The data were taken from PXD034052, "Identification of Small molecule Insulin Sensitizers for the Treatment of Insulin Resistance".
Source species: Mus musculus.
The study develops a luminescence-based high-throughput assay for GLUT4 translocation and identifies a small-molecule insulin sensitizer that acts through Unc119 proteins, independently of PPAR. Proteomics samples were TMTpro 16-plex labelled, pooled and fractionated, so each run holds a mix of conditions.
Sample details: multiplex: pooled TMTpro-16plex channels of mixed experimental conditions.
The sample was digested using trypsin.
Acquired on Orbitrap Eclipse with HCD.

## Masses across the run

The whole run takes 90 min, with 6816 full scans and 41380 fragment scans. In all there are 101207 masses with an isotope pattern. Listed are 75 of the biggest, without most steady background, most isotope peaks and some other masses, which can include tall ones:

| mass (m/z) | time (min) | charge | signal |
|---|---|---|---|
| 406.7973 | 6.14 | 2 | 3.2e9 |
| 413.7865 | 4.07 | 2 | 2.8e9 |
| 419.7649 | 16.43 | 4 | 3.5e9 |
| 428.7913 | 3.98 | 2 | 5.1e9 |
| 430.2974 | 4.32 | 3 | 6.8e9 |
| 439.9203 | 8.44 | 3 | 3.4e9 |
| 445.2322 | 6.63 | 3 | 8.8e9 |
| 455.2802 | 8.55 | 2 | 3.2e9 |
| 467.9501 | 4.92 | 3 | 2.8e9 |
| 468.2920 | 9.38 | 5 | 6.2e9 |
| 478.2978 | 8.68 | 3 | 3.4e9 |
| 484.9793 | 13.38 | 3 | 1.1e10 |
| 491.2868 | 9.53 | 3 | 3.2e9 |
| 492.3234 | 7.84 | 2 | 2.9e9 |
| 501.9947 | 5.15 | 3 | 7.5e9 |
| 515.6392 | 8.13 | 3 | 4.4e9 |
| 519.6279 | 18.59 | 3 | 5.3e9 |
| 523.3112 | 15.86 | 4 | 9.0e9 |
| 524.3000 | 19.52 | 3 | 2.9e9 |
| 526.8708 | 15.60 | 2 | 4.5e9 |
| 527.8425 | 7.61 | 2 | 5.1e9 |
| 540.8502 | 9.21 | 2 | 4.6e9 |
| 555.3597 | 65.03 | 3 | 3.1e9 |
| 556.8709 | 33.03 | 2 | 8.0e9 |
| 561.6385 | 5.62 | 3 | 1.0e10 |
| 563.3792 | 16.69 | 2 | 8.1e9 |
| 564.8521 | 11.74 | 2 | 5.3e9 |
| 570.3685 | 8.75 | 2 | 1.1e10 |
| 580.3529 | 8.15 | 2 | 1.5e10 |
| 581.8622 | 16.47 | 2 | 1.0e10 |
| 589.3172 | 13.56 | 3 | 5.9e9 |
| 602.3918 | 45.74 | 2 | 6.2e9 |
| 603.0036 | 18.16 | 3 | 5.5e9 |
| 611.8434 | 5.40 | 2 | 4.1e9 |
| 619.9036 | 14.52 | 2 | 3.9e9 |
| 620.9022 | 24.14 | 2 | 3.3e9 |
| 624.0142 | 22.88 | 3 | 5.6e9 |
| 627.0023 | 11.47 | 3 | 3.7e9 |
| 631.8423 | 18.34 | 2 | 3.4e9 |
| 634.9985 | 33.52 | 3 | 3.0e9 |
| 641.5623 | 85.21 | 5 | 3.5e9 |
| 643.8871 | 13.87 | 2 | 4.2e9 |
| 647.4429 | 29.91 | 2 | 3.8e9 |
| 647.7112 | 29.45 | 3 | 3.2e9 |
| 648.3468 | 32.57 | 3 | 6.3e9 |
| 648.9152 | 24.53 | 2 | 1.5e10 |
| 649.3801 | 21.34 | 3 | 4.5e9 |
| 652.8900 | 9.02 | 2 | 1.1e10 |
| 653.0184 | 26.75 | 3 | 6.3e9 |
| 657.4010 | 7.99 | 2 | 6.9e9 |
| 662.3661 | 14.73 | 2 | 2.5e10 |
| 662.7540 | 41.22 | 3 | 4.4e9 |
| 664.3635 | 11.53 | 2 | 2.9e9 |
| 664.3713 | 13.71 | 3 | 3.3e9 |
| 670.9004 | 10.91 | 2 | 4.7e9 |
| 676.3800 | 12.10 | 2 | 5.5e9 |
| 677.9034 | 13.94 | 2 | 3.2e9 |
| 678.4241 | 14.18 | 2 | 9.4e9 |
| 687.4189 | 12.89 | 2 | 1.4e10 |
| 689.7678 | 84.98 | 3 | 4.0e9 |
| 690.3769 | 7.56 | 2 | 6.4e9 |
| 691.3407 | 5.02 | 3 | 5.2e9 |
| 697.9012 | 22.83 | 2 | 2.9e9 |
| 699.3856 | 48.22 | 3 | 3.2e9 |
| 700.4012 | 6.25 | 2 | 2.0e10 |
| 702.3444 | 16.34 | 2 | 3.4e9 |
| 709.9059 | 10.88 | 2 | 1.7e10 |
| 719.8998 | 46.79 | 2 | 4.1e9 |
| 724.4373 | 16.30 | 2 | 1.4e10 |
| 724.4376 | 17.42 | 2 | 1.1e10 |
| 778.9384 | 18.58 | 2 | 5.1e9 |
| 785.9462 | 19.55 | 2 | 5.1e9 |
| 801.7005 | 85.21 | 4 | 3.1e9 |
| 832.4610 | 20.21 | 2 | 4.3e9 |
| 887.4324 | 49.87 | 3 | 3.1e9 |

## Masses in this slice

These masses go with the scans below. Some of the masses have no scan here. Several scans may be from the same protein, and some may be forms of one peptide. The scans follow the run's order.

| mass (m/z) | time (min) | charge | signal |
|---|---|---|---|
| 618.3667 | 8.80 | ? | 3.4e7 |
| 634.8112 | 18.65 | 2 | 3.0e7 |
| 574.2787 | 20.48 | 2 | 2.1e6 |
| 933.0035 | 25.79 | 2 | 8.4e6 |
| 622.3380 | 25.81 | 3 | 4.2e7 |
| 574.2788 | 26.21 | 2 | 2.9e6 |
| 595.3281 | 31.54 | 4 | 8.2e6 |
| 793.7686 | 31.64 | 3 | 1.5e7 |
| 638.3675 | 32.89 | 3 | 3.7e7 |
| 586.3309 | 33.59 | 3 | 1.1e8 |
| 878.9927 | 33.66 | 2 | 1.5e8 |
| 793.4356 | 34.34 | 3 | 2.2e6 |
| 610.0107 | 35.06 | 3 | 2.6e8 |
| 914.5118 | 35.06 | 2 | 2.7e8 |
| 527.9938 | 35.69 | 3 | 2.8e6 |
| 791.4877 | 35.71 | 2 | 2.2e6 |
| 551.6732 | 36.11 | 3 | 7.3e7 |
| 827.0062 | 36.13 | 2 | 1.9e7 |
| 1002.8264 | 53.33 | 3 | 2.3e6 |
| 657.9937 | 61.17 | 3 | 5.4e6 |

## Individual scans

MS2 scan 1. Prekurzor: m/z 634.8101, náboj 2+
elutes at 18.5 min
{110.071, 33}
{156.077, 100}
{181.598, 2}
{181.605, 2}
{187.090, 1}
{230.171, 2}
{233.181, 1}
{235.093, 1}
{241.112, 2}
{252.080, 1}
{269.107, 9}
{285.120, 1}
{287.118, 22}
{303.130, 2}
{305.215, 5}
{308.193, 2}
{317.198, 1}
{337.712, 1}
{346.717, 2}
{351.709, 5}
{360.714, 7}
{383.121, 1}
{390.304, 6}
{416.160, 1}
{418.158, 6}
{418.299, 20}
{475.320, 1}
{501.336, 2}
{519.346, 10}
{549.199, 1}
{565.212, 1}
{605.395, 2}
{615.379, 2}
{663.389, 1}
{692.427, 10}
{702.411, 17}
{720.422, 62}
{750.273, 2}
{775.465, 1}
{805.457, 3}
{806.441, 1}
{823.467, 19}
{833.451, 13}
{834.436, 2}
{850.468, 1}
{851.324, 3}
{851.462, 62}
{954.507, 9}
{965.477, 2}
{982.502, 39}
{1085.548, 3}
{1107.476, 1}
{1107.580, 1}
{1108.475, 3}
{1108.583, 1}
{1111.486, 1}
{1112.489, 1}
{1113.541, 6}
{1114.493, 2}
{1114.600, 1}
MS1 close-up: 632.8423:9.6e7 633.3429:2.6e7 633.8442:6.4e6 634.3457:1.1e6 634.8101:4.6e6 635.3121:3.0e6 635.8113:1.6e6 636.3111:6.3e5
Peptide call: (tmtpro)-LTNSMMMH, high, 99%
Fragment ions:
{110.071, 33} imm. H
{156.077, 100} y1+
{181.598, 2} ?
{181.605, 2} ?
{187.090, 1} ?
{230.171, 2} ?
{233.181, 1} ?
{235.093, 1} ?
{241.112, 2} ?
{252.080, 1} ?
{269.107, 9} y2-H2O+
{285.120, 1} TNS-H2O internal
{287.118, 22} y2+
{303.130, 2} TNS internal
{305.215, 5} tag ion
{308.193, 2} ?
{317.198, 1} ?
{337.712, 1} ?
{346.717, 2} ?
{351.709, 5} ?
{360.714, 7} ?
{383.121, 1} ?
{390.304, 6} a1+
{416.160, 1} ?
{418.158, 6} y3+
{418.299, 20} b1+
{475.320, 1} ?
{501.336, 2} b2-H2O+
{519.346, 10} b2+
{549.199, 1} y4+
{565.212, 1} ?
{605.395, 2} a3+
{615.379, 2} b3-H2O+
{663.389, 1} ?
{692.427, 10} a4+
{702.411, 17} b4-H2O+
{720.422, 62} b4+
{750.273, 2} y6+
{775.465, 1} ?
{805.457, 3} ?
{806.441, 1} ?
{823.467, 19} a5+
{833.451, 13} b5-H2O+
{834.436, 2} b5-NH3+
{850.468, 1} ?
{851.324, 3} y7+
{851.462, 62} b5+
{954.507, 9} a6+
{965.477, 2} b6-NH3+
{982.502, 39} b6+
{1085.548, 3} a7+
{1107.476, 1} ?
{1107.580, 1} ?
{1108.475, 3} ?
{1108.583, 1} ?
{1111.486, 1} ?
{1112.489, 1} ?
{1113.541, 6} b7+
{1114.493, 2} ?
{1114.600, 1} ?

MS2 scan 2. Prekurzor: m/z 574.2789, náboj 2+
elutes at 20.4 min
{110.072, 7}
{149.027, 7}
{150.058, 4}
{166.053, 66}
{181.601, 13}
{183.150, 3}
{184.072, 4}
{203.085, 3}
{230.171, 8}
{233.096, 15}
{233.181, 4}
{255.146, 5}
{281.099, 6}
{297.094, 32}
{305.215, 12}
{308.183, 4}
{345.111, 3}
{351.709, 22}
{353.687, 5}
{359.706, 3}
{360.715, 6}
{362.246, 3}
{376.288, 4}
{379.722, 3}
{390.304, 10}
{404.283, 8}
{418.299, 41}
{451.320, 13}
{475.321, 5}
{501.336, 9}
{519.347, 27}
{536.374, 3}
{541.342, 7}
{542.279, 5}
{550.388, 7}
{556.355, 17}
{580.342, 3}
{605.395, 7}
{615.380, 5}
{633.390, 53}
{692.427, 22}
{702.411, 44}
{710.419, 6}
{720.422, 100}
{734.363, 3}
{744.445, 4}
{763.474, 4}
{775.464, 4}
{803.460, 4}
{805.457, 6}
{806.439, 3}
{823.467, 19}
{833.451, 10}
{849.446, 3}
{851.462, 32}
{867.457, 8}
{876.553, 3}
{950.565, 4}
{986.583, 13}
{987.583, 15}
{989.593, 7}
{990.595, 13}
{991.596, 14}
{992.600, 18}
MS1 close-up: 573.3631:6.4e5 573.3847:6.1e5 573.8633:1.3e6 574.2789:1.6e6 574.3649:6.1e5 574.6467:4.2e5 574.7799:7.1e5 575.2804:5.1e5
Relative to scan 1, the neutral mass is about 121.06 Da lighter. The peaks in common include that scan's b1+, b2+, b4+ and b5+. Moved by the same mass: that scan's y2+ to 166.053 (y1+ here), y3+ to 297.094 (y2+ here).
Peptide call: (tmtpro)-LTNSMMM(ox), fairly high, 90% or (tmtpro)-LTNSMM(ox)M, very low, 5%
Positional isomers that this scan does not fully resolve.
Fragment ions for the first candidate:
{110.072, 7} ?
{149.027, 7} ?
{150.058, 4} ?
{166.053, 66} y1+
{181.601, 13} ?
{183.150, 3} ?
{184.072, 4} ?
{203.085, 3} ?
{230.171, 8} ?
{233.096, 15} y2-CH4SO+
{233.181, 4} ?
{255.146, 5} ?
{281.099, 6} ?
{297.094, 32} y2+
{305.215, 12} tag ion
{308.183, 4} ?
{345.111, 3} ?
{351.709, 22} ?
{353.687, 5} ?
{359.706, 3} ?
{360.715, 6} ?
{362.246, 3} ?
{376.288, 4} ?
{379.722, 3} ?
{390.304, 10} a1+
{404.283, 8} ?
{418.299, 41} b1+
{451.320, 13} ?
{475.321, 5} ?
{501.336, 9} b2-H2O+
{519.347, 27} b2+
{536.374, 3} ?
{541.342, 7} ?
{542.279, 5} precursor-CH4SO++
{550.388, 7} ?
{556.355, 17} ?
{580.342, 3} ?
{605.395, 7} a3+
{615.380, 5} b3-H2O+
{633.390, 53} b3+
{692.427, 22} a4+
{702.411, 44} b4-H2O+
{710.419, 6} ?
{720.422, 100} b4+
{734.363, 3} ?
{744.445, 4} ?
{763.474, 4} ?
{775.464, 4} ?
{803.460, 4} ?
{805.457, 6} ?
{806.439, 3} ?
{823.467, 19} a5+
{833.451, 10} b5-H2O+
{849.446, 3} ?
{851.462, 32} b5+
{867.457, 8} ?
{876.553, 3} ?
{950.565, 4} ?
{986.583, 13} ?
{987.583, 15} ?
{989.593, 7} ?
{990.595, 13} ?
{991.596, 14} ?
{992.600, 18} ?

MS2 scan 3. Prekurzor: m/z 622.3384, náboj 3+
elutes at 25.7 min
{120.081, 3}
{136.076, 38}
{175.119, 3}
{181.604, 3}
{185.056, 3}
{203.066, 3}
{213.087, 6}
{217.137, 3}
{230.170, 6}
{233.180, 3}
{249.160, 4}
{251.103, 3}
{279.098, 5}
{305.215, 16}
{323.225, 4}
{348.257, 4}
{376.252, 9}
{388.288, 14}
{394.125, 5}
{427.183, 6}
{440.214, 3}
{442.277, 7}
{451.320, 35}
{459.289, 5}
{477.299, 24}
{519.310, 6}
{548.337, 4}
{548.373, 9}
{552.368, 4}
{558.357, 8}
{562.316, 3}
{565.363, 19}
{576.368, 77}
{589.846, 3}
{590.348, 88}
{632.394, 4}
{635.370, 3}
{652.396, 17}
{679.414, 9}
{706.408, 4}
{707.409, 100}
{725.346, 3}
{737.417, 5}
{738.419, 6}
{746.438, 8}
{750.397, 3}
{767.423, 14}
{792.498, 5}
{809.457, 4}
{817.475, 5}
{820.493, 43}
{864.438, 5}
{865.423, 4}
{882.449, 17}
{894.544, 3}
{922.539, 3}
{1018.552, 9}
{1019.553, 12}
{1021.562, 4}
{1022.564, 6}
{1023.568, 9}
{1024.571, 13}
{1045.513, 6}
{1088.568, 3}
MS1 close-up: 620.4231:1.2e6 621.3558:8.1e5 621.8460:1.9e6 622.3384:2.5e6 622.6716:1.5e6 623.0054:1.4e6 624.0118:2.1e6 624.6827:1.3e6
Peptide call: (tmtpro)-ATVMLYDDSNK(tmtpro), high, 99%
Fragment ions:
{120.081, 3} ?
{136.076, 38} imm. Y
{175.119, 3} ?
{181.604, 3} ?
{185.056, 3} DS-H2O internal
{203.066, 3} DS internal
{213.087, 6} ?
{217.137, 3} ?
{230.170, 6} ?
{233.180, 3} ?
{249.160, 4} ?
{251.103, 3} YD-CO internal
{279.098, 5} YD internal
{305.215, 16} tag ion
{323.225, 4} ?
{348.257, 4} a1+
{376.252, 9} b1+
{388.288, 14} ?
{394.125, 5} YDD internal
{427.183, 6} ?
{440.214, 3} ?
{442.277, 7} ?
{451.320, 35} y1+
{459.289, 5} b2-H2O+
{477.299, 24} b2+
{519.310, 6} ?
{548.337, 4} y2-NH3+
{548.373, 9} a3+
{552.368, 4} ?
{558.357, 8} b3-H2O+
{562.316, 3} ?
{565.363, 19} y2+
{576.368, 77} b3+
{589.846, 3} ?
{590.348, 88} ?
{632.394, 4} ?
{635.370, 3} y3-NH3+
{652.396, 17} y3+
{679.414, 9} a4+
{706.408, 4} ?
{707.409, 100} b4+
{725.346, 3} ?
{737.417, 5} ?
{738.419, 6} ?
{746.438, 8} ?
{750.397, 3} y4-NH3+
{767.423, 14} y4+
{792.498, 5} a5+
{809.457, 4} ?
{817.475, 5} ?
{820.493, 43} b5+
{864.438, 5} y5-H2O+
{865.423, 4} y5-NH3+
{882.449, 17} y5+
{894.544, 3} ?
{922.539, 3} ?
{1018.552, 9} ?
{1019.553, 12} ?
{1021.562, 4} ?
{1022.564, 6} ?
{1023.568, 9} ?
{1024.571, 13} ?
{1045.513, 6} y6+
{1088.568, 3} ?

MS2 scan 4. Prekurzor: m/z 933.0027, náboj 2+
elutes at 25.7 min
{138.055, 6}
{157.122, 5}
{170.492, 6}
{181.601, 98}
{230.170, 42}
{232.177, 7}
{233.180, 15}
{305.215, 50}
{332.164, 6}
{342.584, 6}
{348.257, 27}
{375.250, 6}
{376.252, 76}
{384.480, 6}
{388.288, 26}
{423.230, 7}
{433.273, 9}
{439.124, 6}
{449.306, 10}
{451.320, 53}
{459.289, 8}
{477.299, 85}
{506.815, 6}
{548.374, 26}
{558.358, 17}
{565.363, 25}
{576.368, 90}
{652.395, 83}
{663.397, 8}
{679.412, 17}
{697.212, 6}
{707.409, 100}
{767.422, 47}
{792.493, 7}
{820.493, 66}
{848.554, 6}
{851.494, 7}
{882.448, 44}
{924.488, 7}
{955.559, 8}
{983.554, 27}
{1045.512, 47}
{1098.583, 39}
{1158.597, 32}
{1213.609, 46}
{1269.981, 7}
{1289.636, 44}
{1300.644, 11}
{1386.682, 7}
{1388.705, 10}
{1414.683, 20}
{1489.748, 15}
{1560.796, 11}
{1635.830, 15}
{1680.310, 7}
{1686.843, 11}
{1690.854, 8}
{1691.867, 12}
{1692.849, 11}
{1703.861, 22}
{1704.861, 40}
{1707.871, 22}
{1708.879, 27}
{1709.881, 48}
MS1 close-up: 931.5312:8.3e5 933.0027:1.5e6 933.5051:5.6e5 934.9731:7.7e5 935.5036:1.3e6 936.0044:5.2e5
The same neutral mass as scan 3, at another charge and at about the same time. The peaks in common include scan 3's b4+, b5+, y1+, y2+, y3+, y4+, y5+ and y6+.
Peptide call: (tmtpro)-ATVMLYDDSNK(tmtpro), high, 99%
Fragment ions:
{138.055, 6} ?
{157.122, 5} ?
{170.492, 6} ?
{181.601, 98} ?
{230.170, 42} ?
{232.177, 7} ?
{233.180, 15} ?
{305.215, 50} tag ion
{332.164, 6} TVM internal
{342.584, 6} ?
{348.257, 27} a1+
{375.250, 6} ?
{376.252, 76} b1+
{384.480, 6} ?
{388.288, 26} ?
{423.230, 7} ?
{433.273, 9} ?
{439.124, 6} ?
{449.306, 10} a2+
{451.320, 53} y1+
{459.289, 8} b2-H2O+
{477.299, 85} b2+
{506.815, 6} ?
{548.374, 26} a3+
{558.358, 17} b3-H2O+
{565.363, 25} y2+
{576.368, 90} b3+
{652.395, 83} y3+
{663.397, 8} ?
{679.412, 17} a4+
{697.212, 6} ?
{707.409, 100} b4+
{767.422, 47} y4+
{792.493, 7} a5+
{820.493, 66} b5+
{848.554, 6} ?
{851.494, 7} ?
{882.448, 44} y5+
{924.488, 7} precursor-NH3++
{955.559, 8} a6+
{983.554, 27} b6+
{1045.512, 47} y6+
{1098.583, 39} b7+
{1158.597, 32} y7+
{1213.609, 46} b8+
{1269.981, 7} ?
{1289.636, 44} y8+
{1300.644, 11} b9+
{1386.682, 7} a10+
{1388.705, 10} y9+
{1414.683, 20} b10+
{1489.748, 15} y10+
{1560.796, 11} ?
{1635.830, 15} ?
{1680.310, 7} ?
{1686.843, 11} ?
{1690.854, 8} ?
{1691.867, 12} ?
{1692.849, 11} ?
{1703.861, 22} ?
{1704.861, 40} ?
{1707.871, 22} ?
{1708.879, 27} ?
{1709.881, 48} ?

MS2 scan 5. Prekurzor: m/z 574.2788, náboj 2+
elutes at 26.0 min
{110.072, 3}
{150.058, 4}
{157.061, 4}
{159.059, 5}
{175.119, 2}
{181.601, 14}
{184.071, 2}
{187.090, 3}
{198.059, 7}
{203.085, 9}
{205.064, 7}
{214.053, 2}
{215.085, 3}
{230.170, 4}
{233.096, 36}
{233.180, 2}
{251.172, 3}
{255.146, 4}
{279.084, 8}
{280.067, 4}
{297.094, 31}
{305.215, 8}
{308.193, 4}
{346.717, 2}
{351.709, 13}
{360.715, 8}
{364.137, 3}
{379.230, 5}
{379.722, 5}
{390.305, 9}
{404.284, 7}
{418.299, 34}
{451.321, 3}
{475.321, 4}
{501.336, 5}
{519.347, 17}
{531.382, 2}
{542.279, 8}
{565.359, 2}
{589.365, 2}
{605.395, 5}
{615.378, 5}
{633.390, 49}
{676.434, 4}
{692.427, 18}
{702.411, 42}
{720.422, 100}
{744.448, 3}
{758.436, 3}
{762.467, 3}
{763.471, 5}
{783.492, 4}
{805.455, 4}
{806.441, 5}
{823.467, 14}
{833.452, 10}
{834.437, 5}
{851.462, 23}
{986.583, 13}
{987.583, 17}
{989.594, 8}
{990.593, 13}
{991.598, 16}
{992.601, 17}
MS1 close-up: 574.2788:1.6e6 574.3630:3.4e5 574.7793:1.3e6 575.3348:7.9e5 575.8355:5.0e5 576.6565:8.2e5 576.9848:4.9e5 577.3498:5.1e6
Same precursor as scan 2, but 6 min later. A modification may sit on another residue here, which would move the fragments between the two sites. Recurring here: scan 2's b1+, b2+, b3+, b4+, b5+ and y2+.
Peptide call: (tmtpro)-LTNSMM(ox)M, high, 98%
Fragment ions:
{110.072, 3} ?
{150.058, 4} y1+
{157.061, 4} ?
{159.059, 5} ?
{175.119, 2} ?
{181.601, 14} ?
{184.071, 2} ?
{187.090, 3} ?
{198.059, 7} ?
{203.085, 9} ?
{205.064, 7} ?
{214.053, 2} ?
{215.085, 3} ?
{230.170, 4} ?
{233.096, 36} y2-CH4SO+
{233.180, 2} ?
{251.172, 3} ?
{255.146, 4} ?
{279.084, 8} y2-H2O+
{280.067, 4} ?
{297.094, 31} y2+
{305.215, 8} tag ion
{308.193, 4} ?
{346.717, 2} ?
{351.709, 13} ?
{360.715, 8} ?
{364.137, 3} y3-CH4SO+
{379.230, 5} ?
{379.722, 5} ?
{390.305, 9} a1+
{404.284, 7} ?
{418.299, 34} b1+
{451.321, 3} ?
{475.321, 4} ?
{501.336, 5} b2-H2O+
{519.347, 17} b2+
{531.382, 2} ?
{542.279, 8} precursor-CH4SO++
{565.359, 2} ?
{589.365, 2} ?
{605.395, 5} a3+
{615.378, 5} b3-H2O+
{633.390, 49} b3+
{676.434, 4} ?
{692.427, 18} a4+
{702.411, 42} b4-H2O+
{720.422, 100} b4+
{744.448, 3} ?
{758.436, 3} ?
{762.467, 3} ?
{763.471, 5} ?
{783.492, 4} ?
{805.455, 4} ?
{806.441, 5} ?
{823.467, 14} a5+
{833.452, 10} b5-H2O+
{834.437, 5} b5-NH3+
{851.462, 23} b5+
{986.583, 13} ?
{987.583, 17} ?
{989.594, 8} ?
{990.593, 13} ?
{991.598, 16} ?
{992.601, 17} ?

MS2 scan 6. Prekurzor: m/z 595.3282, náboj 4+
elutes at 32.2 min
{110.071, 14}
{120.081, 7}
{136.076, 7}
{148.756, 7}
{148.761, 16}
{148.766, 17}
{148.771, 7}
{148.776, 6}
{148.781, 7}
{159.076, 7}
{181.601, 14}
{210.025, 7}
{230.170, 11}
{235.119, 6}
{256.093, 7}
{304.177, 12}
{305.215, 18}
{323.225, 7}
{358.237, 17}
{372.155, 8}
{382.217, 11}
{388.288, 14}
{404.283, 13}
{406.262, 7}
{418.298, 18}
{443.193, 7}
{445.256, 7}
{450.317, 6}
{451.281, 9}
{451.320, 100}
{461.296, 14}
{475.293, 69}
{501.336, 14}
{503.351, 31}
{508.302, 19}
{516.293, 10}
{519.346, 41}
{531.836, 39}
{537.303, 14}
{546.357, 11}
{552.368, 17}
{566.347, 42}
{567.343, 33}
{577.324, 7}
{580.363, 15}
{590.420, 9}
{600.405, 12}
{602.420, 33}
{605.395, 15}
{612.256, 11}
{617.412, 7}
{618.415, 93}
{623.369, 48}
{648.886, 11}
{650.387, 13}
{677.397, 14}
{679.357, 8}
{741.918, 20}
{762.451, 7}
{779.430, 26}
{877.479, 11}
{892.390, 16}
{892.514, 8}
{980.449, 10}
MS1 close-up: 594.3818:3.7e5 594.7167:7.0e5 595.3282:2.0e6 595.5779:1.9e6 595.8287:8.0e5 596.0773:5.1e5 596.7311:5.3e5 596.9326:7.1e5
Peptide call: (tmtpro)-ITVPPHLAYGEN(deam)GTGDK(tmtpro), fairly high, 95%
Fragment ions:
{110.071, 14} imm. H
{120.081, 7} ?
{136.076, 7} imm. Y
{148.756, 7} ?
{148.761, 16} ?
{148.766, 17} ?
{148.771, 7} ?
{148.776, 6} ?
{148.781, 7} ?
{159.076, 7} GT internal
{181.601, 14} ?
{210.025, 7} ?
{230.170, 11} ?
{235.119, 6} PH internal
{256.093, 7} ?
{304.177, 12} ?
{305.215, 18} tag ion
{323.225, 7} ?
{358.237, 17} ?
{372.155, 8} ?
{382.217, 11} y5-H2O++
{388.288, 14} ?
{404.283, 13} ?
{406.262, 7} ?
{418.298, 18} b1+
{443.193, 7} ?
{445.256, 7} PPHL internal
{450.317, 6} ?
{451.281, 9} ?
{451.320, 100} y1+
{461.296, 14} ?
{475.293, 69} b6++
{501.336, 14} b2-H2O+
{503.351, 31} ?
{508.302, 19} ?
{516.293, 10} PPHLA internal
{519.346, 41} b2+
{531.836, 39} b7++
{537.303, 14} ?
{546.357, 11} ?
{552.368, 17} ?
{566.347, 42} y2+
{567.343, 33} ?
{577.324, 7} ?
{580.363, 15} ?
{590.420, 9} a3+
{600.405, 12} b3-H2O+
{602.420, 33} ?
{605.395, 15} ?
{612.256, 11} ?
{617.412, 7} ?
{618.415, 93} b3+
{623.369, 48} y3+
{648.886, 11} b9++
{650.387, 13} ?
{677.397, 14} b10++
{679.357, 8} PPHLAY internal
{741.918, 20} b11++
{762.451, 7} ?
{779.430, 26} ?
{877.479, 11} ?
{892.390, 16} ?
{892.514, 8} ?
{980.449, 10} ?

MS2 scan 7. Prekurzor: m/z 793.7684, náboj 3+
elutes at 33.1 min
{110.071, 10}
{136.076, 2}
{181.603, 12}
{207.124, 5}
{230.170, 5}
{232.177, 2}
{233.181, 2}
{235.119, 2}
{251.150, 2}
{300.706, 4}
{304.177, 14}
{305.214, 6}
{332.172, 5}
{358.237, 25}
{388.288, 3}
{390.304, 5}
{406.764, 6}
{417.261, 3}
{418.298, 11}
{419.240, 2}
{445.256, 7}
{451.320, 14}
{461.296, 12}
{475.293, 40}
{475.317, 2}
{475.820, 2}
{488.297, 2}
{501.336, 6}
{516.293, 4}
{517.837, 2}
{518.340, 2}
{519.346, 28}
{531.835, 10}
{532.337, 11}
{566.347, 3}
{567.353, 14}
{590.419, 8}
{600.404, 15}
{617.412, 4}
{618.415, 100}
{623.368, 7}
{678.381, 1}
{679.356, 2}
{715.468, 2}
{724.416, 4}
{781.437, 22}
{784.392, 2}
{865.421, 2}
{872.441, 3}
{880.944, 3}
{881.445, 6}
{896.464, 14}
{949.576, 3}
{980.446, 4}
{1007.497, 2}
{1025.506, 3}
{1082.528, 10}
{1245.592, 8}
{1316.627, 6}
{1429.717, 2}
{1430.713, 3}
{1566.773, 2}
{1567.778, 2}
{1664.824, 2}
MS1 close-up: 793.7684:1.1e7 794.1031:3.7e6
Peptide call: (tmtpro)-ITVPPHLAYGEN(deam)GTGDK(tmtpro) as its M+1 isotope, fairly high, 90%
Fragment ions:
{110.071, 10} imm. H
{136.076, 2} imm. Y
{181.603, 12} ?
{207.124, 5} PH-CO internal
{230.170, 5} ?
{232.177, 2} ?
{233.181, 2} ?
{235.119, 2} PH internal
{251.150, 2} HL internal
{300.706, 4} ?
{304.177, 14} ?
{305.214, 6} tag ion
{332.172, 5} PPH internal
{358.237, 25} ?
{388.288, 3} ?
{390.304, 5} a1+
{406.764, 6} ?
{417.261, 3} ?
{418.298, 11} b1+
{419.240, 2} PHLA internal
{445.256, 7} PPHL internal
{451.320, 14} y1+
{461.296, 12} ?
{475.293, 40} b6++
{475.317, 2} ?
{475.820, 2} ?
{488.297, 2} ?
{501.336, 6} b2-H2O+
{516.293, 4} PPHLA internal
{517.837, 2} ?
{518.340, 2} ?
{519.346, 28} b2+
{531.835, 10} b7++
{532.337, 11} b7++ 13C
{566.347, 3} y2+
{567.353, 14} b8++
{590.419, 8} a3+
{600.404, 15} b3-H2O+
{617.412, 4} ?
{618.415, 100} b3+
{623.368, 7} y3+
{678.381, 1} ?
{679.356, 2} PPHLAY internal
{715.468, 2} b4+
{724.416, 4} y4+
{781.437, 22} y5+
{784.392, 2} ?
{865.421, 2} ?
{872.441, 3} ?
{880.944, 3} y14++
{881.445, 6} y14++ 13C
{896.464, 14} y6+
{949.576, 3} b6+
{980.446, 4} ?
{1007.497, 2} y7-H2O+
{1025.506, 3} y7+
{1082.528, 10} y8+
{1245.592, 8} y9+
{1316.627, 6} y10+
{1429.717, 2} y11+
{1430.713, 3} y11+ 13C
{1566.773, 2} y12+
{1567.778, 2} y12+ 13C
{1664.824, 2} ?

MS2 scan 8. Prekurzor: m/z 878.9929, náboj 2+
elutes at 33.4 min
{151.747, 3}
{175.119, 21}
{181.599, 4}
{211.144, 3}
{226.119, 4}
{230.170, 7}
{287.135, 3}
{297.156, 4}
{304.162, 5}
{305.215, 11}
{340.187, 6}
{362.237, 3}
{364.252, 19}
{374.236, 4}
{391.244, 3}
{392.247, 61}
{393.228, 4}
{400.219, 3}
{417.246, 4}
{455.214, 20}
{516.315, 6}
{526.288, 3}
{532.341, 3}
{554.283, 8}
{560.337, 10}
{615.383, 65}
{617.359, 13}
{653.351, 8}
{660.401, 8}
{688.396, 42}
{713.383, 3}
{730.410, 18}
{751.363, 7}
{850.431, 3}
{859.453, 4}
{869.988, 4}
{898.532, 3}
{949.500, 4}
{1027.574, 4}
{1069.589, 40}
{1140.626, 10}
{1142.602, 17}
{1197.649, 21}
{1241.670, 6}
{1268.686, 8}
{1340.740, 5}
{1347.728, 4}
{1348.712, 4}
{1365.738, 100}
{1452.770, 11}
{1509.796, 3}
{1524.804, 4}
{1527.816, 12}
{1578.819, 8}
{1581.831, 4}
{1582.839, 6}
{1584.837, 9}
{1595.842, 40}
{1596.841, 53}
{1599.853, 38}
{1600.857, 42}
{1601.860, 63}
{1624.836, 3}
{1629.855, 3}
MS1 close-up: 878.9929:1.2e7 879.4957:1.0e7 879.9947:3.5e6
Peptide call: (tmtpro)-SPAGAPLEDVVIER, high, 99%
Fragment ions:
{151.747, 3} ?
{175.119, 21} y1+
{181.599, 4} ?
{211.144, 3} PL internal
{226.119, 4} PAG internal
{230.170, 7} ?
{287.135, 3} y2-NH3+
{297.156, 4} PAGA internal
{304.162, 5} y2+
{305.215, 11} tag ion
{340.187, 6} PLE internal
{362.237, 3} ?
{364.252, 19} a1+
{374.236, 4} ?
{391.244, 3} ?
{392.247, 61} b1+
{393.228, 4} ?
{400.219, 3} y3-NH3+
{417.246, 4} y3+
{455.214, 20} PLED internal
{516.315, 6} y4+
{526.288, 3} y9-H2O++
{532.341, 3} a3+
{554.283, 8} PLEDV internal
{560.337, 10} b3+
{615.383, 65} y5+
{617.359, 13} b4+
{653.351, 8} PLEDVV internal
{660.401, 8} a5+
{688.396, 42} b5+
{713.383, 3} y6-NH3+
{730.410, 18} y6+
{751.363, 7} ?
{850.431, 3} ?
{859.453, 4} y7+
{869.988, 4} precursor-H2O++
{898.532, 3} b7+
{949.500, 4} ?
{1027.574, 4} b8+
{1069.589, 40} y9+
{1140.626, 10} y10+
{1142.602, 17} b9+
{1197.649, 21} y11+
{1241.670, 6} b10+
{1268.686, 8} y12+
{1340.740, 5} b11+
{1347.728, 4} y13-H2O+
{1348.712, 4} y13-NH3+
{1365.738, 100} y13+
{1452.770, 11} ?
{1509.796, 3} ?
{1524.804, 4} ?
{1527.816, 12} ?
{1578.819, 8} ?
{1581.831, 4} ?
{1582.839, 6} ?
{1584.837, 9} ?
{1595.842, 40} ?
{1596.841, 53} ?
{1599.853, 38} ?
{1600.857, 42} ?
{1601.860, 63} ?
{1624.836, 3} ?
{1629.855, 3} ?

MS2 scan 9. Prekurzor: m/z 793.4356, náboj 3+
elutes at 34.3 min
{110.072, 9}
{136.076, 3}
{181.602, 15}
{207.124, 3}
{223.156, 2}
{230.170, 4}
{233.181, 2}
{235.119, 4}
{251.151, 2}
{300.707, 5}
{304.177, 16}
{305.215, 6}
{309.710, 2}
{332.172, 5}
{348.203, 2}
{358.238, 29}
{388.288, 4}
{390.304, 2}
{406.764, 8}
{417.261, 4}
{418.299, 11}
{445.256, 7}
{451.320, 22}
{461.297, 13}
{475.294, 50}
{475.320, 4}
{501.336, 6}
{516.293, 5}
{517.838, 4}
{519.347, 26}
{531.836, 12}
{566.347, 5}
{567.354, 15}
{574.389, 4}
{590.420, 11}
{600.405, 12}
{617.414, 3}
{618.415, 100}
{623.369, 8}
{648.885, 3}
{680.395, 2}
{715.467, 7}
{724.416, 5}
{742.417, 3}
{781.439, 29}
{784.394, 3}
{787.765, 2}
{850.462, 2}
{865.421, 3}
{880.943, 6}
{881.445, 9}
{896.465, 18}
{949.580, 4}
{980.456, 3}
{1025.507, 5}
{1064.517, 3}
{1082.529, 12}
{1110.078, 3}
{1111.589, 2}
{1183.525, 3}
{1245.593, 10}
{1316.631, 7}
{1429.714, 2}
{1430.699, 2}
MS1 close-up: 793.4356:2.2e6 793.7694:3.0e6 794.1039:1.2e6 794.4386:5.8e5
Same neutral mass as scan 6, at another charge, but 2 min later. Recurring here: that scan's b2+, b3+, b6++, b7++, b9++, y1+, y2+ and y3+.
Peptide call: (tmtpro)-ITVPPHLAYGEN(deam)GTGDK(tmtpro), high, 99%
Fragment ions:
{110.072, 9} imm. H
{136.076, 3} imm. Y
{181.602, 15} ?
{207.124, 3} PH-CO internal
{223.156, 2} HL-CO internal
{230.170, 4} ?
{233.181, 2} ?
{235.119, 4} PH internal
{251.151, 2} HL internal
{300.707, 5} ?
{304.177, 16} ?
{305.215, 6} tag ion
{309.710, 2} ?
{332.172, 5} PPH internal
{348.203, 2} PHL internal
{358.238, 29} ?
{388.288, 4} ?
{390.304, 2} a1+
{406.764, 8} ?
{417.261, 4} ?
{418.299, 11} b1+
{445.256, 7} PPHL internal
{451.320, 22} y1+
{461.297, 13} ?
{475.294, 50} b6++
{475.320, 4} ?
{501.336, 6} b2-H2O+
{516.293, 5} PPHLA internal
{517.838, 4} ?
{519.347, 26} b2+
{531.836, 12} b7++
{566.347, 5} y2+
{567.354, 15} b8++
{574.389, 4} ?
{590.420, 11} a3+
{600.405, 12} b3-H2O+
{617.414, 3} ?
{618.415, 100} b3+
{623.369, 8} y3+
{648.885, 3} b9++
{680.395, 2} ?
{715.467, 7} b4+
{724.416, 5} y4+
{742.417, 3} ?
{781.439, 29} y5+
{784.394, 3} ?
{787.765, 2} precursor-NH3+++
{850.462, 2} ?
{865.421, 3} ?
{880.943, 6} y14++
{881.445, 9} y14++ 13C
{896.465, 18} y6+
{949.580, 4} b6+
{980.456, 3} ?
{1025.507, 5} y7+
{1064.517, 3} y8-H2O+
{1082.529, 12} y8+
{1110.078, 3} ?
{1111.589, 2} ?
{1183.525, 3} ?
{1245.593, 10} y9+
{1316.631, 7} y10+
{1429.714, 2} y11+
{1430.699, 2} ?

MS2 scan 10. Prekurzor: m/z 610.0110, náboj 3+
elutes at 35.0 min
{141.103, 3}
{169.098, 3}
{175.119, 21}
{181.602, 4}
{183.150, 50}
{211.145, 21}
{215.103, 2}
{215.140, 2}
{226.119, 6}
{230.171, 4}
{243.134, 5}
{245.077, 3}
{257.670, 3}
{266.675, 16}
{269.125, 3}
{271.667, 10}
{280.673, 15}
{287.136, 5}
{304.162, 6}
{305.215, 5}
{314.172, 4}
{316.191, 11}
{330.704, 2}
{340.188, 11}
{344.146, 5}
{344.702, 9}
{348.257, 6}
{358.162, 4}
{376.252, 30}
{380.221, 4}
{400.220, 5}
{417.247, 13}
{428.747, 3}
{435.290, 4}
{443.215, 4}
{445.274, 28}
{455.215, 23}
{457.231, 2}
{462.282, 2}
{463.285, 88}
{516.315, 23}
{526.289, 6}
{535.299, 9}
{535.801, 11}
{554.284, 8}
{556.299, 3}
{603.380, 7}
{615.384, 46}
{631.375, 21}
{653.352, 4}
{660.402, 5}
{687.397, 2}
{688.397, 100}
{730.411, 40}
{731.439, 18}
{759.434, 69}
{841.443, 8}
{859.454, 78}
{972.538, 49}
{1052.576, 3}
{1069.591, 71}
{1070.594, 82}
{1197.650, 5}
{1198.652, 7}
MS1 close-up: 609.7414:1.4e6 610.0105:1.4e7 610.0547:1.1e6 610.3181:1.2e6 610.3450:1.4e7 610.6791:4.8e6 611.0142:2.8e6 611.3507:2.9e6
Compared with scan 8, this peptide measures about 71.04 Da heavier. Recurring here: scan 8's y2+, y3+, y4+, y5+, y6+, y7+, y9+ and y11+. Moved by the same mass: that scan's b1+ to 463.285 (b2+ here), b3+ to 631.375 (b4+ here), b4+ to 688.397 (b5+ here), b5+ to 759.434 (b6+ here).
Peptide call: (tmtpro)-ASPAGAPLEDVVIER, high, 99%
Fragment ions:
{141.103, 3} PA-CO internal
{169.098, 3} PA internal
{175.119, 21} y1+
{181.602, 4} ?
{183.150, 50} PL-CO internal
{211.145, 21} PL internal
{215.103, 2} DV internal
{215.140, 2} LE-CO internal
{226.119, 6} PAG internal
{230.171, 4} ?
{243.134, 5} LE internal
{245.077, 3} ED internal
{257.670, 3} ?
{266.675, 16} ?
{269.125, 3} ?
{271.667, 10} ?
{280.673, 15} ?
{287.136, 5} y2-NH3+
{304.162, 6} y2+
{305.215, 5} tag ion
{314.172, 4} DVV internal
{316.191, 11} ?
{330.704, 2} ?
{340.188, 11} PLE internal
{344.146, 5} EDV internal
{344.702, 9} ?
{348.257, 6} a1+
{358.162, 4} LED internal
{376.252, 30} b1+
{380.221, 4} ?
{400.220, 5} y3-NH3+
{417.247, 13} y3+
{428.747, 3} ?
{435.290, 4} a2+
{443.215, 4} EDVV internal
{445.274, 28} b2-H2O+
{455.215, 23} PLED internal
{457.231, 2} LEDV internal
{462.282, 2} ?
{463.285, 88} b2+
{516.315, 23} y4+
{526.289, 6} y9-H2O++
{535.299, 9} y9++
{535.801, 11} y9++ 13C
{554.284, 8} PLEDV internal
{556.299, 3} ?
{603.380, 7} a4+
{615.384, 46} y5+
{631.375, 21} b4+
{653.352, 4} PLEDVV internal
{660.402, 5} a5+
{687.397, 2} ?
{688.397, 100} b5+
{730.411, 40} y6+
{731.439, 18} a6+
{759.434, 69} b6+
{841.443, 8} y7-H2O+
{859.454, 78} y7+
{972.538, 49} y8+
{1052.576, 3} ?
{1069.591, 71} y9+
{1070.594, 82} y9+ 13C
{1197.650, 5} y11+
{1198.652, 7} y11+ 13C

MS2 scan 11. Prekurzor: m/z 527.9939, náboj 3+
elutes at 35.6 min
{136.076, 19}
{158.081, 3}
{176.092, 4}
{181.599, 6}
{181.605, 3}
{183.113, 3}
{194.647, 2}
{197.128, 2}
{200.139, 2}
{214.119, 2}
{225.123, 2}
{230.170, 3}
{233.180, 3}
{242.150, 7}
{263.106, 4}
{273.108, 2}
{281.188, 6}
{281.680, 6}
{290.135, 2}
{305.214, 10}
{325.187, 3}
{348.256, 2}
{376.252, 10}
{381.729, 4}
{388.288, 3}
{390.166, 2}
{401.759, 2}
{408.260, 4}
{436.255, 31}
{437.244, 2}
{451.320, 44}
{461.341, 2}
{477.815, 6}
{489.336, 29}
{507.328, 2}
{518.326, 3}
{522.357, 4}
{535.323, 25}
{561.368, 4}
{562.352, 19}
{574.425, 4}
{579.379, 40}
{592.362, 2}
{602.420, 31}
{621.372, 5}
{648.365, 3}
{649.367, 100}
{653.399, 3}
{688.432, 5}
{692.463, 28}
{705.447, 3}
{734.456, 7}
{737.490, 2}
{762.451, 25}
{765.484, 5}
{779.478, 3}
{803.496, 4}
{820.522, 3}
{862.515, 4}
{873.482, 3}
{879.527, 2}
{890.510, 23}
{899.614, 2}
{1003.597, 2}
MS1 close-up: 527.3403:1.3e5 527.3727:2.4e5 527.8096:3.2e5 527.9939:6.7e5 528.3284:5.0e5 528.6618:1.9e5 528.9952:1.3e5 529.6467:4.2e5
Peptide call: (tmtpro)-MVNLQIQK(tmtpro), high, 99%
Fragment ions:
{136.076, 19} ?
{158.081, 3} ?
{176.092, 4} ?
{181.599, 6} ?
{181.605, 3} ?
{183.113, 3} ?
{194.647, 2} ?
{197.128, 2} ?
{200.139, 2} ?
{214.119, 2} VN internal
{225.123, 2} ?
{230.170, 3} ?
{233.180, 3} ?
{242.150, 7} LQ internal
{263.106, 4} ?
{273.108, 2} ?
{281.188, 6} ?
{281.680, 6} y2-NH3++
{290.135, 2} ?
{305.214, 10} tag ion
{325.187, 3} ?
{348.256, 2} ?
{376.252, 10} ?
{381.729, 4} ?
{388.288, 3} ?
{390.166, 2} ?
{401.759, 2} ?
{408.260, 4} a1+
{436.255, 31} b1+
{437.244, 2} ?
{451.320, 44} y1+
{461.341, 2} ?
{477.815, 6} ?
{489.336, 29} ?
{507.328, 2} a2+
{518.326, 3} ?
{522.357, 4} ?
{535.323, 25} b2+
{561.368, 4} y2-H2O+
{562.352, 19} y2-NH3+
{574.425, 4} ?
{579.379, 40} y2+
{592.362, 2} ?
{602.420, 31} ?
{621.372, 5} a3+
{648.365, 3} ?
{649.367, 100} b3+
{653.399, 3} ?
{688.432, 5} ?
{692.463, 28} y3+
{705.447, 3} ?
{734.456, 7} a4+
{737.490, 2} ?
{762.451, 25} b4+
{765.484, 5} ?
{779.478, 3} ?
{803.496, 4} y4-NH3+
{820.522, 3} y4+
{862.515, 4} a5+
{873.482, 3} b5-NH3+
{879.527, 2} ?
{890.510, 23} b5+
{899.614, 2} ?
{1003.597, 2} b6+

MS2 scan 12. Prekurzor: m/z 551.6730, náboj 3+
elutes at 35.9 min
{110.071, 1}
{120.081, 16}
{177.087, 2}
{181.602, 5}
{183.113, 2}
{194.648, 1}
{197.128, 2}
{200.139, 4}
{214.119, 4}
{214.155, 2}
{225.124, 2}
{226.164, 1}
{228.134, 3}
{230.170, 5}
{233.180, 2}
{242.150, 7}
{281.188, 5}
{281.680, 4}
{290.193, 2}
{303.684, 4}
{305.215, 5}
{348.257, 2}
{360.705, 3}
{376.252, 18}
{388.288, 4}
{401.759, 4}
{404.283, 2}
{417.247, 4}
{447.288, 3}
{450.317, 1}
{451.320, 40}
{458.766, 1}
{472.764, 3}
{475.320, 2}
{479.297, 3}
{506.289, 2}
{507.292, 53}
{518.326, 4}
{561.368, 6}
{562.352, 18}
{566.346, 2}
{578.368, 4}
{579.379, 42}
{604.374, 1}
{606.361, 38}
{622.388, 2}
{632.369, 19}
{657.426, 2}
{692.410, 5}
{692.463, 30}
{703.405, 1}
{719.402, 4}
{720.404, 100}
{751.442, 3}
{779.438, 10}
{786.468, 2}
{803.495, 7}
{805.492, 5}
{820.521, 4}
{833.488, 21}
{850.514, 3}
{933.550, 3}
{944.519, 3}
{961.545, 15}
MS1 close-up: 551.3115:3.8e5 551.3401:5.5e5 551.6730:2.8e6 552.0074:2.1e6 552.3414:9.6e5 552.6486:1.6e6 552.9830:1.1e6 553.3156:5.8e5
Relative to scan 11, this peptide measures about 71.04 Da heavier. Recurring here: that scan's y1+, y2+, y3+ and y4+. Moved by the same mass: scan 11's b1+ to 507.292 (b2+ here), b2+ to 606.361 (b3+ here), b3+ to 720.404 (b4+ here), b4+ to 833.488 (b5+ here), b5+ to 961.545 (b6+ here).
Peptide call: (tmtpro)-AMVNLQIQK(tmtpro), high, 99%
Fragment ions:
{110.071, 1} ?
{120.081, 16} ?
{177.087, 2} ?
{181.602, 5} ?
{183.113, 2} ?
{194.648, 1} ?
{197.128, 2} ?
{200.139, 4} NL-CO internal
{214.119, 4} VN internal
{214.155, 2} LQ-CO internal
{225.124, 2} ?
{226.164, 1} y1++
{228.134, 3} NL internal
{230.170, 5} ?
{233.180, 2} ?
{242.150, 7} LQ internal
{281.188, 5} ?
{281.680, 4} y2-NH3++
{290.193, 2} y2++
{303.684, 4} ?
{305.215, 5} tag ion
{348.257, 2} a1+
{360.705, 3} ?
{376.252, 18} b1+
{388.288, 4} ?
{401.759, 4} ?
{404.283, 2} ?
{417.247, 4} ?
{447.288, 3} ?
{450.317, 1} ?
{451.320, 40} y1+
{458.766, 1} ?
{472.764, 3} ?
{475.320, 2} ?
{479.297, 3} a2+
{506.289, 2} ?
{507.292, 53} b2+
{518.326, 4} ?
{561.368, 6} y2-H2O+
{562.352, 18} y2-NH3+
{566.346, 2} ?
{578.368, 4} a3+
{579.379, 42} y2+
{604.374, 1} ?
{606.361, 38} b3+
{622.388, 2} ?
{632.369, 19} ?
{657.426, 2} ?
{692.410, 5} a4+
{692.463, 30} y3+
{703.405, 1} ?
{719.402, 4} ?
{720.404, 100} b4+
{751.442, 3} ?
{779.438, 10} ?
{786.468, 2} ?
{803.495, 7} y4-NH3+
{805.492, 5} a5+
{820.521, 4} y4+
{833.488, 21} b5+
{850.514, 3} ?
{933.550, 3} a6+
{944.519, 3} b6-NH3+
{961.545, 15} b6+

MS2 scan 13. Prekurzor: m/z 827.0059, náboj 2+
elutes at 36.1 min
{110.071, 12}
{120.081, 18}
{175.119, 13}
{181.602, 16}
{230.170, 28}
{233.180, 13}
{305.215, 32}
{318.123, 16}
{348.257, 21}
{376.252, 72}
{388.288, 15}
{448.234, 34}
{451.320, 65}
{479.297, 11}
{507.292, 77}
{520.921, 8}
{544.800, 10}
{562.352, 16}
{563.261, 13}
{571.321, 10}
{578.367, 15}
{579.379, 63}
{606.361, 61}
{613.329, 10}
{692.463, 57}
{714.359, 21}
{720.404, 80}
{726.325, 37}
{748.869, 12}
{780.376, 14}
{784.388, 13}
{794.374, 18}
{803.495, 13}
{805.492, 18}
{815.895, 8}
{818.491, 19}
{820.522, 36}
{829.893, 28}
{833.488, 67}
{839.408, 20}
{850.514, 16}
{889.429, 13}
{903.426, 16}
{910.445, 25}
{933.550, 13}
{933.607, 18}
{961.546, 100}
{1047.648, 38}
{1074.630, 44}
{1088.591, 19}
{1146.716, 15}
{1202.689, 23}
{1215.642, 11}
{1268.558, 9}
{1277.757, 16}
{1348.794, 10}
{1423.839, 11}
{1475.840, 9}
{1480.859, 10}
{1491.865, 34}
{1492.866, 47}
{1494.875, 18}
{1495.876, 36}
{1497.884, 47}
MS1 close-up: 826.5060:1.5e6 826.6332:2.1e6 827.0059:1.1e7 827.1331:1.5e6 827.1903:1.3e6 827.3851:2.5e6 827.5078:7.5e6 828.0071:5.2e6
The same neutral mass as scan 12, at another charge and at about the same time. Shared peaks include scan 12's b3+, b4+, b5+, b6+, y1+, y2+, y3+ and y4+.
Peptide call: (tmtpro)-AMVNLQIQK(tmtpro), high, 99%
Fragment ions:
{110.071, 12} ?
{120.081, 18} ?
{175.119, 13} ?
{181.602, 16} ?
{230.170, 28} ?
{233.180, 13} ?
{305.215, 32} tag ion
{318.123, 16} ?
{348.257, 21} a1+
{376.252, 72} b1+
{388.288, 15} ?
{448.234, 34} ?
{451.320, 65} y1+
{479.297, 11} a2+
{507.292, 77} b2+
{520.921, 8} ?
{544.800, 10} ?
{562.352, 16} y2-NH3+
{563.261, 13} ?
{571.321, 10} ?
{578.367, 15} a3+
{579.379, 63} y2+
{606.361, 61} b3+
{613.329, 10} ?
{692.463, 57} y3+
{714.359, 21} ?
{720.404, 80} b4+
{726.325, 37} ?
{748.869, 12} ?
{780.376, 14} ?
{784.388, 13} ?
{794.374, 18} ?
{803.495, 13} y4-NH3+
{805.492, 18} a5+
{815.895, 8} ?
{818.491, 19} precursor-NH3++
{820.522, 36} y4+
{829.893, 28} ?
{833.488, 67} b5+
{839.408, 20} ?
{850.514, 16} ?
{889.429, 13} ?
{903.426, 16} ?
{910.445, 25} ?
{933.550, 13} a6+
{933.607, 18} y5+
{961.546, 100} b6+
{1047.648, 38} y6+
{1074.630, 44} b7+
{1088.591, 19} ?
{1146.716, 15} y7+
{1202.689, 23} b8+
{1215.642, 11} ?
{1268.558, 9} ?
{1277.757, 16} y8+
{1348.794, 10} ?
{1423.839, 11} ?
{1475.840, 9} ?
{1480.859, 10} ?
{1491.865, 34} ?
{1492.866, 47} ?
{1494.875, 18} ?
{1495.876, 36} ?
{1497.884, 47} ?

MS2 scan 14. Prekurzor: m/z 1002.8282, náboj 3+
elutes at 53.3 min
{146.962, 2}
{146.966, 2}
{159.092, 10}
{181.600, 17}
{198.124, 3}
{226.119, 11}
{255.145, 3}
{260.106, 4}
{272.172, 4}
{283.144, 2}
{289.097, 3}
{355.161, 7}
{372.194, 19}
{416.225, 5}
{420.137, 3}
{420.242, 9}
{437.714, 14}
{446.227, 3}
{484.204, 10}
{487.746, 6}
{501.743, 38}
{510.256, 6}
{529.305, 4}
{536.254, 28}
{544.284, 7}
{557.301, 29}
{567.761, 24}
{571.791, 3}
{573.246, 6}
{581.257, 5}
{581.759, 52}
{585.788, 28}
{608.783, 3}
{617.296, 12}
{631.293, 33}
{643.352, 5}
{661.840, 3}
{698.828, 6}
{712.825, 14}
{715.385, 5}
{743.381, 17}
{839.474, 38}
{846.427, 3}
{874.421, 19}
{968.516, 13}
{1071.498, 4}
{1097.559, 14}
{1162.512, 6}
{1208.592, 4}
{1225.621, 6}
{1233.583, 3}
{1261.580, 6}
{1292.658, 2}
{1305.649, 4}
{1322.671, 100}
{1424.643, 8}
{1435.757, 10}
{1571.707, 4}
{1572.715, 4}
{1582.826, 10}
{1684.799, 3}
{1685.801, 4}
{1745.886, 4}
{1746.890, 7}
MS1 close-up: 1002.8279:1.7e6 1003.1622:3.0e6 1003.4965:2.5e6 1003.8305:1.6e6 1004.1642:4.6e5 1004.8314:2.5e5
Peptide call: (tmtpro)-DHWMQC(cam)VYFLPQEEPVVQGSPR, high, 99%
Fragment ions:
{146.962, 2} ?
{146.966, 2} ?
{159.092, 10} imm. W
{181.600, 17} ?
{198.124, 3} PQ-CO internal
{226.119, 11} PQ internal
{255.145, 3} y2-NH3+
{260.106, 4} MQ internal
{272.172, 4} y2+
{283.144, 2} ?
{289.097, 3} QC(cam) internal
{355.161, 7} PQE internal
{372.194, 19} b3++
{416.225, 5} y4+
{420.137, 3} MQC(cam) internal
{420.242, 9} b1+
{437.714, 14} b4++
{446.227, 3} ?
{484.204, 10} PQEE internal
{487.746, 6} ?
{501.743, 38} b5++
{510.256, 6} ?
{529.305, 4} a2+
{536.254, 28} ?
{544.284, 7} y5+
{557.301, 29} b2+
{567.761, 24} ?
{571.791, 3} ?
{573.246, 6} b6-NH3++
{581.257, 5} PQEEP internal
{581.759, 52} b6++
{585.788, 28} ?
{608.783, 3} ?
{617.296, 12} ?
{631.293, 33} b7++
{643.352, 5} y6+
{661.840, 3} y12++
{698.828, 6} ?
{712.825, 14} b8++
{715.385, 5} a3+
{743.381, 17} b3+
{839.474, 38} y8+
{846.427, 3} a4+
{874.421, 19} b4+
{968.516, 13} y9+
{1071.498, 4} ?
{1097.559, 14} y10+
{1162.512, 6} b6+
{1208.592, 4} y11-NH3+
{1225.621, 6} y11+
{1233.583, 3} a7+
{1261.580, 6} b7+
{1292.658, 2} ?
{1305.649, 4} y12-NH3+
{1322.671, 100} y12+
{1424.643, 8} b8+
{1435.757, 10} y13+
{1571.707, 4} b9+
{1572.715, 4} b9+ 13C
{1582.826, 10} y14+
{1684.799, 3} b10+
{1685.801, 4} b10+ 13C
{1745.886, 4} y15+
{1746.890, 7} y15+ 13C

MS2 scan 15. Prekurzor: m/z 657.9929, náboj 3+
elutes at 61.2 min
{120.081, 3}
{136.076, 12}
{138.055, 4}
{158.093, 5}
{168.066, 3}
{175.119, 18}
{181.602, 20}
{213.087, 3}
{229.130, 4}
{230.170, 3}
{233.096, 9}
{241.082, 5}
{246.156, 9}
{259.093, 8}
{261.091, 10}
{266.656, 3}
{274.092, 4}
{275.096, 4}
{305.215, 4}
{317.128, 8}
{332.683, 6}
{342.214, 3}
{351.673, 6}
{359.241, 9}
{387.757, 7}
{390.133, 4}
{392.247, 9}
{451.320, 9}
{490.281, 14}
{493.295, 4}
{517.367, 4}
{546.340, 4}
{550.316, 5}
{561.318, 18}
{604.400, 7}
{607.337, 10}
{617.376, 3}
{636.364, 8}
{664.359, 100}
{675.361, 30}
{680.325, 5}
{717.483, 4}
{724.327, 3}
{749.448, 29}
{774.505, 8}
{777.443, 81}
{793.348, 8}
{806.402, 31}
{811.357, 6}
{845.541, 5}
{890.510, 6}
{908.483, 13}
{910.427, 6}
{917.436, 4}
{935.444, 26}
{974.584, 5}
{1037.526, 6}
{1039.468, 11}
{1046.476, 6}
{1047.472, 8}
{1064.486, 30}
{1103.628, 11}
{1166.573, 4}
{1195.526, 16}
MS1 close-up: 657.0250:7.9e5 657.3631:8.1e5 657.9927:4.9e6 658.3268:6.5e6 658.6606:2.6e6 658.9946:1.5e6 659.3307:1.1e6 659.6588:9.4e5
Peptide call: (tmtpro)-STGGGLMEEMNAMLAR, high, 99%
Fragment ions:
{120.081, 3} ?
{136.076, 12} ?
{138.055, 4} ?
{158.093, 5} y1-NH3+
{168.066, 3} ?
{175.119, 18} y1+
{181.602, 20} ?
{213.087, 3} ?
{229.130, 4} y2-NH3+
{230.170, 3} ?
{233.096, 9} ME-CO internal
{241.082, 5} EE-H2O internal
{246.156, 9} y2+
{259.093, 8} EE internal
{261.091, 10} ME internal
{266.656, 3} ?
{274.092, 4} ?
{275.096, 4} ?
{305.215, 4} tag ion
{317.128, 8} MNA internal
{332.683, 6} ?
{342.214, 3} y3-NH3+
{351.673, 6} ?
{359.241, 9} y3+
{387.757, 7} ?
{390.133, 4} MEE internal
{392.247, 9} b1+
{451.320, 9} ?
{490.281, 14} y4+
{493.295, 4} b2+
{517.367, 4} ?
{546.340, 4} ?
{550.316, 5} b3+
{561.318, 18} y5+
{604.400, 7} ?
{607.337, 10} b4+
{617.376, 3} ?
{636.364, 8} a5+
{664.359, 100} b5+
{675.361, 30} y6+
{680.325, 5} ?
{717.483, 4} ?
{724.327, 3} ?
{749.448, 29} a6+
{774.505, 8} ?
{777.443, 81} b6+
{793.348, 8} ?
{806.402, 31} y7+
{811.357, 6} ?
{845.541, 5} ?
{890.510, 6} ?
{908.483, 13} b7+
{910.427, 6} ?
{917.436, 4} y8-H2O+
{935.444, 26} y8+
{974.584, 5} ?
{1037.526, 6} b8+
{1039.468, 11} ?
{1046.476, 6} y9-H2O+
{1047.472, 8} ?
{1064.486, 30} y9+
{1103.628, 11} ?
{1166.573, 4} b9+
{1195.526, 16} y10+

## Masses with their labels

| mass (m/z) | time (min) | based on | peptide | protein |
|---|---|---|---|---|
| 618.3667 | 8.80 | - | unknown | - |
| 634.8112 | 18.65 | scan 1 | (tmtpro)-LTNSMMMH | Rps5 |
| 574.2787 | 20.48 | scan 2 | (tmtpro)-LTNSMMM(ox) (site uncertain) | Rps5 |
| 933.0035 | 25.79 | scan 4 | (tmtpro)-ATVMLYDDSNK(tmtpro) | Vasp |
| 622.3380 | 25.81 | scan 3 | (tmtpro)-ATVMLYDDSNK(tmtpro) | Vasp |
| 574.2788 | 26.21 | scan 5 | (tmtpro)-LTNSMM(ox)M | Rps5 |
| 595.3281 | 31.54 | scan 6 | (tmtpro)-ITVPPHLAYGEN(deam)GTGDK(tmtpro) | Fkbp10 |
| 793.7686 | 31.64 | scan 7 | (tmtpro)-ITVPPHLAYGEN(deam)GTGDK(tmtpro) as its M+1 isotope | Fkbp10 |
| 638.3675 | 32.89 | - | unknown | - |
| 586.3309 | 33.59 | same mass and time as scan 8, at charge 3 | (tmtpro)-SPAGAPLEDVVIER | Fkbp10 |
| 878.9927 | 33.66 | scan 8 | (tmtpro)-SPAGAPLEDVVIER | Fkbp10 |
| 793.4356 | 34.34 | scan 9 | (tmtpro)-ITVPPHLAYGEN(deam)GTGDK(tmtpro) | Fkbp10 |
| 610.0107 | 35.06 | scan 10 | (tmtpro)-ASPAGAPLEDVVIER | Fkbp10 |
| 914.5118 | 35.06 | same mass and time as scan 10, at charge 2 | (tmtpro)-ASPAGAPLEDVVIER | Fkbp10 |
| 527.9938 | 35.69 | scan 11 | (tmtpro)-MVNLQIQK(tmtpro) | Cisd1 |
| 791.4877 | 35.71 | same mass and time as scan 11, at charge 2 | (tmtpro)-MVNLQIQK(tmtpro) | Cisd1 |
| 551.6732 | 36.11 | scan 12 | (tmtpro)-AMVNLQIQK(tmtpro) | Cisd1 |
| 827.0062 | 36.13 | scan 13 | (tmtpro)-AMVNLQIQK(tmtpro) | Cisd1 |
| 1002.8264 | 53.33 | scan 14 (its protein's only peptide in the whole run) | (tmtpro)-DHWMQC(cam)VYFLPQEEPVVQGSPR | Prmt7 (rests on one peptide) |
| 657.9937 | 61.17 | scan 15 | (tmtpro)-STGGGLMEEMNAMLAR | Vasp |

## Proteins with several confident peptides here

- Scans 1, 2 and 5: 2 peptides of Small ribosomal subunit protein uS7 (Rps5, P97461). These scans cover residues 72-79 of its 204 residues.
- Scans 3, 4 and 15: 2 peptides of Vasodilator-stimulated phosphoprotein (Vasp, P70460). These scans cover residues 11-21 and 254-269 of its 375 residues.
- Scans 6, 7, 8, 9 and 10: 3 peptides of Peptidyl-prolyl cis-trans isomerase FKBP10 (Fkbp10, Q61576). These scans cover residues 33-47 and 340-356 of its 581 residues.
- Scans 11, 12 and 13: 2 peptides of CDGSH iron-sulfur domain-containing protein 1 (Cisd1, Q91WS0). These scans cover residues 43-51 of its 108 residues.